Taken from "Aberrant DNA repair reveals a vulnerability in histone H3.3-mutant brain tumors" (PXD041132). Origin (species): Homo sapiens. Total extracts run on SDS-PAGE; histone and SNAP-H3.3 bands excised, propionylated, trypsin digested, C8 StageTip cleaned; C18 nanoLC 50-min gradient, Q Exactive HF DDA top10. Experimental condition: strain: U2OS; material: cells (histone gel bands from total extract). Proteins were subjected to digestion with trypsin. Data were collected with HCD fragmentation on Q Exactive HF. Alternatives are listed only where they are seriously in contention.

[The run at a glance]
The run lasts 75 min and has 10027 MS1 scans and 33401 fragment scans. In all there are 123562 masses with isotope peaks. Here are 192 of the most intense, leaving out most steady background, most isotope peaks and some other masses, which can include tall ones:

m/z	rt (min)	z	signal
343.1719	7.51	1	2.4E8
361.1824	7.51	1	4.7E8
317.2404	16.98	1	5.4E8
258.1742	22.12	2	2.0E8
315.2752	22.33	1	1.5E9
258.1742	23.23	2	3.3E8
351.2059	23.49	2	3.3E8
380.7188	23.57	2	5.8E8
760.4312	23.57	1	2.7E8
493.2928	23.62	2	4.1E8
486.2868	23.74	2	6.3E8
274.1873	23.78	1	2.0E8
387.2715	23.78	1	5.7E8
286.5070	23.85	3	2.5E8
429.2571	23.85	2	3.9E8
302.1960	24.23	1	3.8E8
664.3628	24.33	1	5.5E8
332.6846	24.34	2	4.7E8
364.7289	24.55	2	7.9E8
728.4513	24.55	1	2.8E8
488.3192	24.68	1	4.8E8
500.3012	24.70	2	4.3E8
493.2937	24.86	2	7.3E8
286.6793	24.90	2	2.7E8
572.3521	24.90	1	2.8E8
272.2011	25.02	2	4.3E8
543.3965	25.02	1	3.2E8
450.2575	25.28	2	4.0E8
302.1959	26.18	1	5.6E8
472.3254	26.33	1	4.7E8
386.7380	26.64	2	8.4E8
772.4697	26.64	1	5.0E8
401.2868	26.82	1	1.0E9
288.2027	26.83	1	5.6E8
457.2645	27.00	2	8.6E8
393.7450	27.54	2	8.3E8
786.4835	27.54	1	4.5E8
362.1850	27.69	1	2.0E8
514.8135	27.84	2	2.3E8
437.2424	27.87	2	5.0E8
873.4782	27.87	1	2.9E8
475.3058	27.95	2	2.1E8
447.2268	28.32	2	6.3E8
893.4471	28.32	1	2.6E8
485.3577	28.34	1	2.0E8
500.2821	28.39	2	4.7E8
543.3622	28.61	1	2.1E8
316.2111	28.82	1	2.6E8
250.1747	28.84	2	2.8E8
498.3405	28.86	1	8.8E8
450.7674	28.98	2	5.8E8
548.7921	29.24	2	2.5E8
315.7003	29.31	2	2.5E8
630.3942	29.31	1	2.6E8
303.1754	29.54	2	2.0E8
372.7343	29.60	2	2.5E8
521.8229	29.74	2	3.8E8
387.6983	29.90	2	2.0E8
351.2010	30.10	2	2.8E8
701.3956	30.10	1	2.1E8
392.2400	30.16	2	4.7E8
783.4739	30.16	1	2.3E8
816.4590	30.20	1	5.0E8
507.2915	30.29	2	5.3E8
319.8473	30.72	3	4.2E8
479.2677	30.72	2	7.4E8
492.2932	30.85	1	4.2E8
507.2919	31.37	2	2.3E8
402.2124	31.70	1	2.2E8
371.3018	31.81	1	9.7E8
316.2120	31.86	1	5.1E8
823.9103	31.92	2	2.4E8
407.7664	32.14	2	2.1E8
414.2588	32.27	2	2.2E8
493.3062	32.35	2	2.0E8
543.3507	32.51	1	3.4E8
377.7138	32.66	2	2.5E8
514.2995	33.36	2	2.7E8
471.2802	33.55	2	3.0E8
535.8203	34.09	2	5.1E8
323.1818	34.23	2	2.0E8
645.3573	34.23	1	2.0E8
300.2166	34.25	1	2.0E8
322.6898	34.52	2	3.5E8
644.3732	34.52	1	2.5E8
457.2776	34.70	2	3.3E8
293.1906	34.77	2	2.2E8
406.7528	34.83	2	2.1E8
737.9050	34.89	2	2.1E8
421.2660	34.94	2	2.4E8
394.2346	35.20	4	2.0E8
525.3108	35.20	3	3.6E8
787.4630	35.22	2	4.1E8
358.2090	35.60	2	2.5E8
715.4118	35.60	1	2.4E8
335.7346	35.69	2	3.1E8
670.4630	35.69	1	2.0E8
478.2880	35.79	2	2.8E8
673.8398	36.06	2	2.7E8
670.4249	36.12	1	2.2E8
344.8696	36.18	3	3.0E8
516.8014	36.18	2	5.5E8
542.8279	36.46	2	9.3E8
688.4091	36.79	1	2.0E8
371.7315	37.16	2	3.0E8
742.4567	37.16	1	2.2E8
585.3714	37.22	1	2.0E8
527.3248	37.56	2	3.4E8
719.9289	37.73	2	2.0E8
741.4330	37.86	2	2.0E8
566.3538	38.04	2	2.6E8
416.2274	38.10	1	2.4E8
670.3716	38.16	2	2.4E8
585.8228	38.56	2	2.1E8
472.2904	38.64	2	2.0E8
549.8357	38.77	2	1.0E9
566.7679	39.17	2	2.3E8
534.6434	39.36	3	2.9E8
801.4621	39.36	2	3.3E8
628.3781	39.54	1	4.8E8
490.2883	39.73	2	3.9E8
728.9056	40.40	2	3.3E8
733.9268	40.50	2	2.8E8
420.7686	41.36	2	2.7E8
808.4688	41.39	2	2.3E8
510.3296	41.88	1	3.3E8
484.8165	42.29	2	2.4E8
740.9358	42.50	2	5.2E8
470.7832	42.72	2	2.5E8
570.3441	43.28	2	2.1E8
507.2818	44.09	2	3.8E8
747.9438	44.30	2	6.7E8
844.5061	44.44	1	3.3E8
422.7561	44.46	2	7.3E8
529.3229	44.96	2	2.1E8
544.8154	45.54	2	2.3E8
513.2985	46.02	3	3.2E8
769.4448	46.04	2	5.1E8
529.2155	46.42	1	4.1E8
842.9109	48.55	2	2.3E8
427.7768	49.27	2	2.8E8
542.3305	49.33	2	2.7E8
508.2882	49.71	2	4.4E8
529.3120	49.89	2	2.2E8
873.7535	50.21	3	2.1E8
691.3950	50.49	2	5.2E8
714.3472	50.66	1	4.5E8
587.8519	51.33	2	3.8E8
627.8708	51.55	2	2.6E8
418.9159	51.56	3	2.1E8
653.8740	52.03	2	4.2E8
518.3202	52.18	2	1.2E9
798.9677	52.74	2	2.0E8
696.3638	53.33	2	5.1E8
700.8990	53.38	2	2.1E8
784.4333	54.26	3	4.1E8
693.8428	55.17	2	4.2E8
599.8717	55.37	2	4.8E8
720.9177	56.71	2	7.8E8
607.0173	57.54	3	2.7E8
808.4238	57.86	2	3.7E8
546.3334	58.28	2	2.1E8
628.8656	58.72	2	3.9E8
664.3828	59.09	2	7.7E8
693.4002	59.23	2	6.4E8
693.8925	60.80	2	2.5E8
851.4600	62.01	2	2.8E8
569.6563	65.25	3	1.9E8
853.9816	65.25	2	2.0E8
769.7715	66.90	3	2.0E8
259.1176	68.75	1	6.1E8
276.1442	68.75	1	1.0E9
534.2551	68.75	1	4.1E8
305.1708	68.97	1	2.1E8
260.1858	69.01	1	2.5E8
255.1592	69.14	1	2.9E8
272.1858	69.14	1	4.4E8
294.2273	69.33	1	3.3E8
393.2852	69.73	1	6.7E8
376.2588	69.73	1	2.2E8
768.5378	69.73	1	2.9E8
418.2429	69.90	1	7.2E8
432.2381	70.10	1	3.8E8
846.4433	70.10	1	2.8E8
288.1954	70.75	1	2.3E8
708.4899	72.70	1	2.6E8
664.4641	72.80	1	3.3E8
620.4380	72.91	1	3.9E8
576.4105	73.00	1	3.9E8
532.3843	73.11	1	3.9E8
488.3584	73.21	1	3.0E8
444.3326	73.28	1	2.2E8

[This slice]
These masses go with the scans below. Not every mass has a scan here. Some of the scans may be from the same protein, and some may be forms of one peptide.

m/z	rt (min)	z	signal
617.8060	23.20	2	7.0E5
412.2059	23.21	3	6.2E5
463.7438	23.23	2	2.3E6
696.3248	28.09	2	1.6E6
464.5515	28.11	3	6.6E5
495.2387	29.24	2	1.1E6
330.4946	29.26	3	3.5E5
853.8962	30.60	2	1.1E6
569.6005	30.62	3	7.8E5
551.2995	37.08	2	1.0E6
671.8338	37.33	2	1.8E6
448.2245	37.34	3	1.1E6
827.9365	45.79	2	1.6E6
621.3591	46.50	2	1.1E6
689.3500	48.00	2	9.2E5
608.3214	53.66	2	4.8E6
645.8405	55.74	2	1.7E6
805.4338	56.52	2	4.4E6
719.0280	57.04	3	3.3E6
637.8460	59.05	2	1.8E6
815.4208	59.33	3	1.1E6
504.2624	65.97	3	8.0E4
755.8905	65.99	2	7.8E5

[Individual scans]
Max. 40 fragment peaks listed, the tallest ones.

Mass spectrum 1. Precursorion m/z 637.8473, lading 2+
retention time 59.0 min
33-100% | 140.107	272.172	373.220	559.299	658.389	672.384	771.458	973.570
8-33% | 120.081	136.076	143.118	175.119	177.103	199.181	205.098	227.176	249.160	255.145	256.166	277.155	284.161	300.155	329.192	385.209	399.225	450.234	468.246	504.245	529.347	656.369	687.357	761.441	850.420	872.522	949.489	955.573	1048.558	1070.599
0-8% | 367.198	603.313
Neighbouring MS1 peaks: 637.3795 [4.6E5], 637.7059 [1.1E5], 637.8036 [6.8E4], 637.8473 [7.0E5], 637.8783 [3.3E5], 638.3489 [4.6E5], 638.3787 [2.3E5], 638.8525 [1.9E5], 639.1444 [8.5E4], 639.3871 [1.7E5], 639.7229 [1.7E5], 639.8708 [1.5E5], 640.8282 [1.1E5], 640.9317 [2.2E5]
Marked peaks: 672.38 -> y5 | 771.46 -> y6 | 559.30 -> y4 | 373.22 -> y3 | 272.17 -> y2 | 177.10 -> a2 | 175.12 -> y1 | 300.16 -> DK(prop) internal | 1070.60 -> y8 | 120.08 -> immonium F | 504.25 -> b4 | 955.57 -> y7 | 205.10 -> b2 | 399.23 -> DK(prop)V internal | 255.15 -> y2-NH3 | 603.31 -> b5
Sequences that fit:
- GFDK(prop)VLWTPR, 90%

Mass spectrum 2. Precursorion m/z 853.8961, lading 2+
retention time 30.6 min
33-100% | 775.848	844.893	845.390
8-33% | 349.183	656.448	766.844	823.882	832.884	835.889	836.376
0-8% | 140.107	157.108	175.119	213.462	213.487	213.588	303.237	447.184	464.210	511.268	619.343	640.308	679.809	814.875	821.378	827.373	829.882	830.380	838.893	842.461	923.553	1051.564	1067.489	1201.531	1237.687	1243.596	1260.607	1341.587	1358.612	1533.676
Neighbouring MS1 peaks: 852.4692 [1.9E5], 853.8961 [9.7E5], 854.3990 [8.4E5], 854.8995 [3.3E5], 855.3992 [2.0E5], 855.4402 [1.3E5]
Marked peaks: 845.39 -> p-NH3(2+) | 844.89 -> p-H2O(2+) | 775.85 -> y14(2+) | 766.84 -> b14(2+) | 349.18 -> y3 | 175.12 -> y1 | 464.21 -> y4 | 1358.61 -> b12 | 157.11 -> y1-H2O | 511.27 -> b5 | 640.31 -> b6 | 447.18 -> y4-NH3 | 679.81 -> b12(2+) | 1243.60 -> b11 | 1341.59 -> b12-NH3 | 1067.49 -> y9 | 1533.68 -> y14-NH3
Sequences that fit:
- RGPAEESSSWRDSSR, 90%

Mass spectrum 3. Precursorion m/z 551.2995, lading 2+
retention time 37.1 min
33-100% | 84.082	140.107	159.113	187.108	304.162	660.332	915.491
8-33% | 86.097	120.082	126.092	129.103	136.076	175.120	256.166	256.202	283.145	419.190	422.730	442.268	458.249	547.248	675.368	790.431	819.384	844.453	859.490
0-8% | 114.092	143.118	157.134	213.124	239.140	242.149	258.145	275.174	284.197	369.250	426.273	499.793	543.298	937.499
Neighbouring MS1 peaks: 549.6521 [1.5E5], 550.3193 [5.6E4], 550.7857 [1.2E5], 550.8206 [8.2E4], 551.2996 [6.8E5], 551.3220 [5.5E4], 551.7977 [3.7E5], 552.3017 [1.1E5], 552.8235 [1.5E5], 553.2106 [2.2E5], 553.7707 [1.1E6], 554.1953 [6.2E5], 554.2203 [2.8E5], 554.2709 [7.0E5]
Marked peaks: 159.11 -> a2 | 660.33 -> y5 | 915.49 -> y7 | 187.11 -> b2 | 304.16 -> y2 | 547.25 -> y4 | 256.17 -> AK(prop) internal | 844.45 -> y6 | 175.12 -> y1 | 86.10 -> immonium L/I | 419.19 -> y3 | 422.73 -> y6(2+) | 458.25 -> y7(2+) | 442.27 -> b4 | 258.15 -> b3 | 213.12 -> b4-NH3(2+) | 369.25 -> AK(prop)L internal | 242.15 -> LQ internal | 426.27 -> K(prop)LQ internal
Sequences that fit:
- SVAK(prop)LQDER, 90%

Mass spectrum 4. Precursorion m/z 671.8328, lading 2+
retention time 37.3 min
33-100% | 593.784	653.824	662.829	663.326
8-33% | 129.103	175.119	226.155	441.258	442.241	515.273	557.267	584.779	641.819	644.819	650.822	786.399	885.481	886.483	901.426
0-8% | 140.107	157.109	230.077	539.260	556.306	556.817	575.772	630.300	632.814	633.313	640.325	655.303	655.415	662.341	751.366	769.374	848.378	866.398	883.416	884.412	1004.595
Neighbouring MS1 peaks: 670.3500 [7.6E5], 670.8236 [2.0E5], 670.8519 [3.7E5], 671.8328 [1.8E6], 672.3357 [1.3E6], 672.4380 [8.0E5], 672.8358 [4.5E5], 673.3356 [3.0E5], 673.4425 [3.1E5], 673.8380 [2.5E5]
Marked peaks: 663.33 -> p-NH3(2+) | 662.83 -> p-H2O(2+) | 593.78 -> y10(2+) | 442.24 -> b4 | 557.27 -> b5 | 584.78 -> b10(2+) | 786.40 -> y6 | 175.12 -> y1 | 515.27 -> y4 | 901.43 -> y7 | 157.11 -> y1-H2O | 769.37 -> y6-NH3 | 575.77 -> b10-H2O(2+) | 883.42 -> y7-H2O | 539.26 -> b5-H2O
Sequences that fit:
- RGLDDDRGPWR, 98%

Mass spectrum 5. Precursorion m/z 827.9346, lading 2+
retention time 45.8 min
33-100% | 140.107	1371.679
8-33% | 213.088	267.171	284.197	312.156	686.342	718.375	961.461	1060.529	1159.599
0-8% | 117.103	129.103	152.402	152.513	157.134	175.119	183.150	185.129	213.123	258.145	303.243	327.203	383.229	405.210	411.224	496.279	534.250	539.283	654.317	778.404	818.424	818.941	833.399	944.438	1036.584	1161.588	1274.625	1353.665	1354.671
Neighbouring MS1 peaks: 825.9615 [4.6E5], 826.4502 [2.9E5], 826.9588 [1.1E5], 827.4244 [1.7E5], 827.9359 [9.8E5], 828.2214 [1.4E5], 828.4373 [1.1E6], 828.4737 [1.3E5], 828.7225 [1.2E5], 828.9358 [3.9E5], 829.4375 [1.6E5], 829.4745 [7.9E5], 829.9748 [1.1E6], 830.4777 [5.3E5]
Marked peaks: 1371.68 -> y11 | 284.20 -> b2 | 686.34 -> y11(2+) | 961.46 -> y7 | 1060.53 -> y8 | 312.16 -> PDV internal | 213.09 -> PD internal | 1159.60 -> y9 | 718.38 -> y5 | 267.17 -> b2-NH3 | 833.40 -> y6 | 175.12 -> y1 | 411.22 -> PDVV internal | 778.40 -> y12(2+) | 1274.63 -> y10 | 405.21 -> y3 | 1354.67 -> y11-H2O+i | 534.25 -> y4 | 944.44 -> y7-NH3 | 539.28 -> PDVVQ internal | 1353.67 -> y11-H2O | 496.28 -> b4 | 327.20 -> VVQ internal
Sequences that fit:
- VK(prop)PDVVQDK(prop)ETER, 90%

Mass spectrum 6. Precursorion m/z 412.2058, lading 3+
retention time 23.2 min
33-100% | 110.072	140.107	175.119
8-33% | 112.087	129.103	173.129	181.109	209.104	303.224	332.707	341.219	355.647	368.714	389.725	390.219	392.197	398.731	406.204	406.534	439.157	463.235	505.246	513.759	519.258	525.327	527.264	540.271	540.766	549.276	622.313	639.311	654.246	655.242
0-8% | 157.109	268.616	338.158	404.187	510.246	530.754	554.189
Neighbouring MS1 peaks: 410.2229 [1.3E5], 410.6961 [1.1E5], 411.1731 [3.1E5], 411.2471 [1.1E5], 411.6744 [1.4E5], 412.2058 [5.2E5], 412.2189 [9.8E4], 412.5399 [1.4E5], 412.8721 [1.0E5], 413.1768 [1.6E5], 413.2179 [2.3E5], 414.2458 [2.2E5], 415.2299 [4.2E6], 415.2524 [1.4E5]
Marked peaks: 110.07 -> immonium H | 175.12 -> y1 | 398.73 -> y6(2+) | 406.53 -> p-NH3(3+) | 209.10 -> b2 | 439.16 -> b4 | 406.20 -> p-H2O(3+) | 540.77 -> y9-NH3(2+) | 341.22 -> y5(2+) | 549.28 -> y9(2+) | 540.27 -> y9-H2O(2+) | 525.33 -> y4 | 390.22 -> y6-NH3(2+) | 181.11 -> a2 | 355.65 -> b6(2+) | 389.73 -> y6-H2O(2+) | 513.76 -> y8(2+) | 112.09 -> immonium R-NH3 | 505.25 -> y8-NH3(2+) | 332.71 -> y5-NH3(2+) | 554.19 -> b5 | 157.11 -> y1-H2O | 530.75 -> b9(2+)
Sequences that fit:
- HADDDRPPRR, 99%

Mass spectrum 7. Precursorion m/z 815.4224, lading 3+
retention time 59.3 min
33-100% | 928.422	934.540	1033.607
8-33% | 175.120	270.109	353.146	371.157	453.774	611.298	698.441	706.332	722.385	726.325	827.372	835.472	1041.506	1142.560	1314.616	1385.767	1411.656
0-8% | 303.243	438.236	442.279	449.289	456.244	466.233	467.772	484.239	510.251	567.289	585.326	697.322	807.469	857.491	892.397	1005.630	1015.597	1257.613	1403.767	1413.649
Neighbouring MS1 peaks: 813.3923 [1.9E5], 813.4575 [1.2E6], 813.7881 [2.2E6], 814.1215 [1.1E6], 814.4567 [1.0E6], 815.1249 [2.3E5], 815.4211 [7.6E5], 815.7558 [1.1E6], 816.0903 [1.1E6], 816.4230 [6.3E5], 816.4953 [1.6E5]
Marked peaks: 928.42 -> y8 | 1033.61 -> b8 | 934.54 -> b7 | 827.37 -> y7 | 611.30 -> y5 | 270.11 -> PGD internal | 835.47 -> b6 | 371.16 -> PGDT internal | 1411.66 -> y13 | 706.33 -> y13(2+) | 726.33 -> y6 | 1041.51 -> y9 | 722.39 -> b5 | 1142.56 -> y10 | 175.12 -> y1 | 697.32 -> y13-H2O(2+) | 510.25 -> y4 | 1403.77 -> b12 | 807.47 -> a6 | 467.77 -> b7(2+) | 585.33 -> b4 | 484.24 -> PGDTI internal | 449.29 -> HLVV internal | 1015.60 -> b8-H2O
Sequences that fit:
- DTK(prop)K(prop)HLVVPGDTITTDTGFMR, 90%

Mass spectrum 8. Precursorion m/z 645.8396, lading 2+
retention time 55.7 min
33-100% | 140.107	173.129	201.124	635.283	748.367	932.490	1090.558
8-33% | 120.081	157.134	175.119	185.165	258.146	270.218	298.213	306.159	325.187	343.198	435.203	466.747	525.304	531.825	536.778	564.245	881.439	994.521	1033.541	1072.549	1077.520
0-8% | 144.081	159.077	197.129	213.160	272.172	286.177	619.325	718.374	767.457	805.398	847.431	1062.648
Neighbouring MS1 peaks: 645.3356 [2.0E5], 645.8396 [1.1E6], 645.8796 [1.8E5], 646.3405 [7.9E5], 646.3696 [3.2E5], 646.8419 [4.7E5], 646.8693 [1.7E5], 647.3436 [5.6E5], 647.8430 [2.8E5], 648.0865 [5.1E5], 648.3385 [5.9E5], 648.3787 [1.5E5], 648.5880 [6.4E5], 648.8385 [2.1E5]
Marked peaks: 173.13 -> a2 | 748.37 -> y6 | 635.28 -> y5 | 1090.56 -> y9 | 932.49 -> y7 | 201.12 -> b2 | 325.19 -> GTK(prop)-H2O internal | 564.25 -> y4 | 536.78 -> y9-H2O(2+) | 175.12 -> y1 | 306.16 -> y2 | 298.21 -> K(prop)L internal | 435.20 -> y3 | 343.20 -> GTK(prop) internal | 1033.54 -> y8 | 258.15 -> b3 | 1072.55 -> y9-H2O | 466.75 -> y7(2+) | 270.22 -> K(prop)L-CO internal | 525.30 -> b5-H2O | 286.18 -> TK(prop) internal | 159.08 -> GT internal
Sequences that fit:
- SLGTK(prop)LAEEMR, 90%

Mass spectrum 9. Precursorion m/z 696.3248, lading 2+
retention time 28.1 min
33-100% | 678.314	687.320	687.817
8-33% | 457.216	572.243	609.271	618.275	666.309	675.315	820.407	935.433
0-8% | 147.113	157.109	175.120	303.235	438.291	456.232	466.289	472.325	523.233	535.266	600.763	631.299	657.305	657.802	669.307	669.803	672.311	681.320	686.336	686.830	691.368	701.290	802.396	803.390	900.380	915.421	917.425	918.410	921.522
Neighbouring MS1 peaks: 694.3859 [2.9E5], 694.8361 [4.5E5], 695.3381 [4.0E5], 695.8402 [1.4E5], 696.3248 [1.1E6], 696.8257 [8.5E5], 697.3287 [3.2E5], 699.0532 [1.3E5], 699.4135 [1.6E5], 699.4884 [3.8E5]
Marked peaks: 687.82 -> p-NH3(2+) | 687.32 -> p-H2O(2+) | 618.28 -> y11(2+) | 457.22 -> b5 | 572.24 -> b6 | 935.43 -> y7 | 609.27 -> b11(2+) | 820.41 -> y6 | 175.12 -> y1 | 157.11 -> y1-H2O | 918.41 -> y7-NH3 | 691.37 -> y5 | 701.29 -> b7 | 535.27 -> y4 | 917.43 -> y7-H2O | 802.40 -> y6-H2O
Sequences that fit:
- RGGADDERSSWR, 99%

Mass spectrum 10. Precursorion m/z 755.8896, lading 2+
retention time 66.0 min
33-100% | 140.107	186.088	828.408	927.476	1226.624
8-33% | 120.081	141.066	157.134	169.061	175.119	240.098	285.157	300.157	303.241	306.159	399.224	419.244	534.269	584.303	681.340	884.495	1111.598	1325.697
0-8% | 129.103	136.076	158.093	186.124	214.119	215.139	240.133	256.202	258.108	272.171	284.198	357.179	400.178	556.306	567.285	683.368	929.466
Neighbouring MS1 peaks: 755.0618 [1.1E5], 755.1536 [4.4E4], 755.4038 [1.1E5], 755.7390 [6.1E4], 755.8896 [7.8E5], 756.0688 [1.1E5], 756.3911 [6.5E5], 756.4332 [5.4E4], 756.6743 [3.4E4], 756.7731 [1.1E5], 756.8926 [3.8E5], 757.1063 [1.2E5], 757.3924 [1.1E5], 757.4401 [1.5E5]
Marked peaks: 828.41 -> y6 | 186.09 -> b2 | 927.48 -> y7 | 1226.62 -> y9 | 681.34 -> y5 | 1111.60 -> y8 | 419.24 -> y3 | 175.12 -> y1 | 399.22 -> VDK(prop) internal | 534.27 -> y4 | 300.16 -> DK(prop) internal | 169.06 -> b2-NH3 | 584.30 -> b5 | 285.16 -> b3 | 1325.70 -> y10 | 120.08 -> immonium F | 306.16 -> y2 | 256.20 -> K(prop)V-CO internal | 567.29 -> b5-NH3 | 683.37 -> b6 | 400.18 -> b4 | 158.09 -> a2 | 284.20 -> K(prop)V internal | 214.12 -> NV internal | 186.12 -> NV-CO internal | 556.31 -> y8(2+)
Sequences that fit:
- ANVDK(prop)VFFDLMR, 90%

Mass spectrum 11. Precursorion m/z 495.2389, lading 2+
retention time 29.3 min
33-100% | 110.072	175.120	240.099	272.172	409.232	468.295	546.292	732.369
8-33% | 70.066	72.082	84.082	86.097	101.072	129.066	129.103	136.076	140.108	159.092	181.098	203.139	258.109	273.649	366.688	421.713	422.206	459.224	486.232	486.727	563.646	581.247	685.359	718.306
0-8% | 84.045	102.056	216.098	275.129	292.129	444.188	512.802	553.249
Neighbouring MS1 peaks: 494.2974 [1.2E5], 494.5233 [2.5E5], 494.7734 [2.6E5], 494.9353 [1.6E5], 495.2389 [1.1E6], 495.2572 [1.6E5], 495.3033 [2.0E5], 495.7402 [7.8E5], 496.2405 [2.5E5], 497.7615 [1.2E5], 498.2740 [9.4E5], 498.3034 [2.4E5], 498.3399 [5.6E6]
Marked peaks: 272.17 -> y2 | 409.23 -> y3 | 546.29 -> y4 | 240.10 -> b2-H2O | 110.07 -> immonium H | 175.12 -> y1 | 732.37 -> y5 | 159.09 -> immonium W | 581.25 -> b4 | 101.07 -> immonium Q | 273.65 -> y4(2+) | 422.21 -> y6-NH3(2+) | 486.73 -> p-NH3(2+) | 258.11 -> b2 | 366.69 -> y5(2+) | 486.23 -> p-H2O(2+) | 70.07 -> immonium P | 718.31 -> b5 | 84.05 -> immonium Q-NH3 | 444.19 -> b3 | 553.25 -> a4 | 102.06 -> a1
Sequences that fit:
- (ac)-SQWHHPR, 99%

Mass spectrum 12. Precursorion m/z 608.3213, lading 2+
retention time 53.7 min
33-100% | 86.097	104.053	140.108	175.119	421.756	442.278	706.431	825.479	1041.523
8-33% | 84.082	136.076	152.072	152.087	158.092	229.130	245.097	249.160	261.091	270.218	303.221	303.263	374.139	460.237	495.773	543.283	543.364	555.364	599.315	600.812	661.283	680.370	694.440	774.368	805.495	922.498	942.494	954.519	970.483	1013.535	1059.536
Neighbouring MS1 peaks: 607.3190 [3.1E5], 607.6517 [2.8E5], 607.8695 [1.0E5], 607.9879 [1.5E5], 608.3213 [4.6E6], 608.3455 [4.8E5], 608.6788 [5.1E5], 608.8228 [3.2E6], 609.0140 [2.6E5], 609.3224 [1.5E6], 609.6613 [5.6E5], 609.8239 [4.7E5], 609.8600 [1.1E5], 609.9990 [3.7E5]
Marked peaks: 175.12 -> y1 | 421.76 -> y7(2+) | 104.05 -> immonium M | 86.10 -> immonium L/I | 1041.52 -> b9 | 442.28 -> y4 | 825.48 -> y7-NH3 | 555.36 -> y5 | 954.52 -> y8-NH3 | 374.14 -> b3 | 1013.54 -> a9 | 774.37 -> b6 | 694.44 -> y6-NH3 | 970.48 -> b8 | 245.10 -> b2 | 261.09 -> ME internal | 661.28 -> b5 | 229.13 -> y2-NH3 | 599.32 -> p-H2O(2+) | 158.09 -> y1-NH3 | 942.49 -> a8 | 543.28 -> y9-NH3(2+)
Sequences that fit:
- (ac)-AMEMRLPVAR, 99%

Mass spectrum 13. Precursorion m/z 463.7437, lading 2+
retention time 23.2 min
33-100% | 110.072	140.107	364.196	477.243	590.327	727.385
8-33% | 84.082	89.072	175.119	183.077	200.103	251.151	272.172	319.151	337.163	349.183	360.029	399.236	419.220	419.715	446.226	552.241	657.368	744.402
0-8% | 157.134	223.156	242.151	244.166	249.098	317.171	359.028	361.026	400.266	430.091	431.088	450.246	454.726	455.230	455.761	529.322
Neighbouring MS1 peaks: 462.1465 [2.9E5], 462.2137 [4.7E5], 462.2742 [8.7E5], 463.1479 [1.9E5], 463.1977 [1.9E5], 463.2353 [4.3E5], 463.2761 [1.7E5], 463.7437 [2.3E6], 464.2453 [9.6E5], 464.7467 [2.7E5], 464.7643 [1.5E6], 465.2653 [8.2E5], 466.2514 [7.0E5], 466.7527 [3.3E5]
Marked peaks: 364.20 -> y6(2+) | 590.33 -> y5 | 727.39 -> y6 | 477.24 -> y4 | 110.07 -> immonium H | 337.16 -> b3 | 175.12 -> y1 | 419.72 -> y7-NH3(2+) | 183.08 -> b2-NH3 | 200.10 -> b2 | 419.22 -> y7-H2O(2+) | 349.18 -> y3 | 251.15 -> HL internal | 319.15 -> b3-H2O | 223.16 -> HL-CO internal | 242.15 -> LQ internal | 455.23 -> p-NH3(2+) | 450.25 -> b4
Sequences that fit:
- AQHLQSSR, 99%

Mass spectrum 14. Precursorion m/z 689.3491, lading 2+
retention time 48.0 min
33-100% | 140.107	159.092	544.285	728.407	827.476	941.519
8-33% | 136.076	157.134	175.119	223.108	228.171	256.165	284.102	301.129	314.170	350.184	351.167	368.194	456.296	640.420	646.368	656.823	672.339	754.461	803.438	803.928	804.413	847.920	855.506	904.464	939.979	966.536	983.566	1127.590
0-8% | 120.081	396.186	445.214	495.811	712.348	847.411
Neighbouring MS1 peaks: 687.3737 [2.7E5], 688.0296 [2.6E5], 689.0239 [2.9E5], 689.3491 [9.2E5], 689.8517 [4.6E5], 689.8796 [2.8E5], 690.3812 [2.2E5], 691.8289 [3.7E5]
Marked peaks: 544.29 -> y5 | 728.41 -> y6 | 159.09 -> immonium W | 941.52 -> y8 | 827.48 -> y7 | 175.12 -> y1 | 136.08 -> immonium Y | 301.13 -> WN internal | 1127.59 -> y9 | 223.11 -> a2
Sequences that fit:
- YSWNVK(prop)PNASR, 90%

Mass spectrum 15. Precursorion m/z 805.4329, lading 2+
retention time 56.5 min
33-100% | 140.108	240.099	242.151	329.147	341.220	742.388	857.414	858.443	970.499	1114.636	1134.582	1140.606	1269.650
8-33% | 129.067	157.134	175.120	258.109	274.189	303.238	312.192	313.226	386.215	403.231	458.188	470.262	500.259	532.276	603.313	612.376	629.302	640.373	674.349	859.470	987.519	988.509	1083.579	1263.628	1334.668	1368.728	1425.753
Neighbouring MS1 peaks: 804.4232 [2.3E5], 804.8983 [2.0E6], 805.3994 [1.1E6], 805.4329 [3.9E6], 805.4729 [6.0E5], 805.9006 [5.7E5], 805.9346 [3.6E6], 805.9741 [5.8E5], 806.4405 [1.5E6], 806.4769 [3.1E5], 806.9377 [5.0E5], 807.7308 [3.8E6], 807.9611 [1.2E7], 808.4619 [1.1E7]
Marked peaks: 341.22 -> b3 | 1140.61 -> y10 | 970.50 -> y8 | 857.41 -> y7 | 1269.65 -> y11 | 242.15 -> b2 | 742.39 -> y6 | 386.22 -> y3 | 629.30 -> y5 | 500.26 -> y4 | 175.12 -> y1 | 470.26 -> b4 | 157.13 -> a1 | 1083.58 -> y9 | 313.23 -> a3 | 1368.73 -> y12 | 640.37 -> b6 | 612.38 -> a6
Sequences that fit:
- K(prop)GVEGLIDIENPNR, 85%

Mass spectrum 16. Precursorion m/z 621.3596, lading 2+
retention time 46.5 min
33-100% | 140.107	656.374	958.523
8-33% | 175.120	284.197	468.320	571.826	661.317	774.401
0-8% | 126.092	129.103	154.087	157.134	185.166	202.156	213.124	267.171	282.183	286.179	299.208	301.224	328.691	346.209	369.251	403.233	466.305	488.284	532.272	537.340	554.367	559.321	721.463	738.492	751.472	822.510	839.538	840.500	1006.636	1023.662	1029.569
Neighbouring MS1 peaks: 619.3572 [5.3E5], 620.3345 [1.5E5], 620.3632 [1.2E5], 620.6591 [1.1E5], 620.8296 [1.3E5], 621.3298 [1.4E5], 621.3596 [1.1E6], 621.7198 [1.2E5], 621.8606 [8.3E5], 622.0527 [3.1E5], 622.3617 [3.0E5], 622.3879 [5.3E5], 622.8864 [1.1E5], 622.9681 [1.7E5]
Marked peaks: 958.52 -> y7 | 774.40 -> y6 | 284.20 -> b2 | 571.83 -> y8(2+) | 661.32 -> y5 | 468.32 -> b3 | 175.12 -> y1 | 532.27 -> y4 | 267.17 -> b2-NH3 | 403.23 -> y3
Sequences that fit:
- VK(prop)K(prop)LEEVER, 90%

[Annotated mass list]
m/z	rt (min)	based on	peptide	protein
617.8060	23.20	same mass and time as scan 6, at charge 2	HADDDRPPRR	EIF3A
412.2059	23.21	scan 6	HADDDRPPRR	EIF3A
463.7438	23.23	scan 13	AQHLQSSR	TGFB1
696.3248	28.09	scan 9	RGGADDERSSWR	EIF3A
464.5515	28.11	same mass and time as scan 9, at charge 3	RGGADDERSSWR	EIF3A
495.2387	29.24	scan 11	(ac)-SQWHHPR	DUSP11
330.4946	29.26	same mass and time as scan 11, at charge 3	(ac)-SQWHHPR	DUSP11
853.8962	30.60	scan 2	RGPAEESSSWRDSSR	EIF3A
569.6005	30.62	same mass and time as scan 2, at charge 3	RGPAEESSSWRDSSR	EIF3A
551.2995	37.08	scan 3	SVAK(prop)LQDER	PSMA7 (or a close relative)
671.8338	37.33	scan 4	RGLDDDRGPWR	EIF3A
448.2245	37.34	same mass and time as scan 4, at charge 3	RGLDDDRGPWR	EIF3A
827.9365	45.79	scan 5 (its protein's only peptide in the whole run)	VK(prop)PDVVQDK(prop)ETER	RRP15 (rests on one peptide)
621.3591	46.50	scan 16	VK(prop)K(prop)LEEVER	EIF3A
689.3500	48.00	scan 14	YSWNVK(prop)PNASR	DUSP11
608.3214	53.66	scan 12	(ac)-AMEMRLPVAR	EXOSC2
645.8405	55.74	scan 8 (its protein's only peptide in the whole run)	SLGTK(prop)LAEEMR	ITGB5 (rests on one peptide)
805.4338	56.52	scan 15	K(prop)GVEGLIDIENPNR	PDAP1
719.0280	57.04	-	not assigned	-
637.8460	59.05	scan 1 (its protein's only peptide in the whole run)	GFDK(prop)VLWTPR	GALM (rests on one peptide)
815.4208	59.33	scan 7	DTK(prop)K(prop)HLVVPGDTITTDTGFMR	EXOSC2
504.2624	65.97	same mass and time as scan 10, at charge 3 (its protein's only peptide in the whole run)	ANVDK(prop)VFFDLMR	RALA (or a close relative) (rests on one peptide)
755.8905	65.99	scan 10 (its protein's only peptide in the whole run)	ANVDK(prop)VFFDLMR	RALA (or a close relative) (rests on one peptide)

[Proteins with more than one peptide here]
- Scans 2, 4, 6, 9 and 16: 5 peptides of Eukaryotic translation initiation factor 3 subunit A (EIF3A, Q14152). These scans cover residues 848-856, 1011-1020, 1050-1061, 1111-1121 and 1250-1264 of its 1382 residues.
- Scans 7 and 12: 2 peptides of Exosome complex component RRP4 (EXOSC2, Q13868). These scans cover residues 2-11 and 21-41 of its 293 residues.
- Scans 11 and 14: 2 peptides of RNA/RNP complex-1-interacting phosphatase (DUSP11, O75319). These scans cover residues 2-8 and 294-304 of its 330 residues.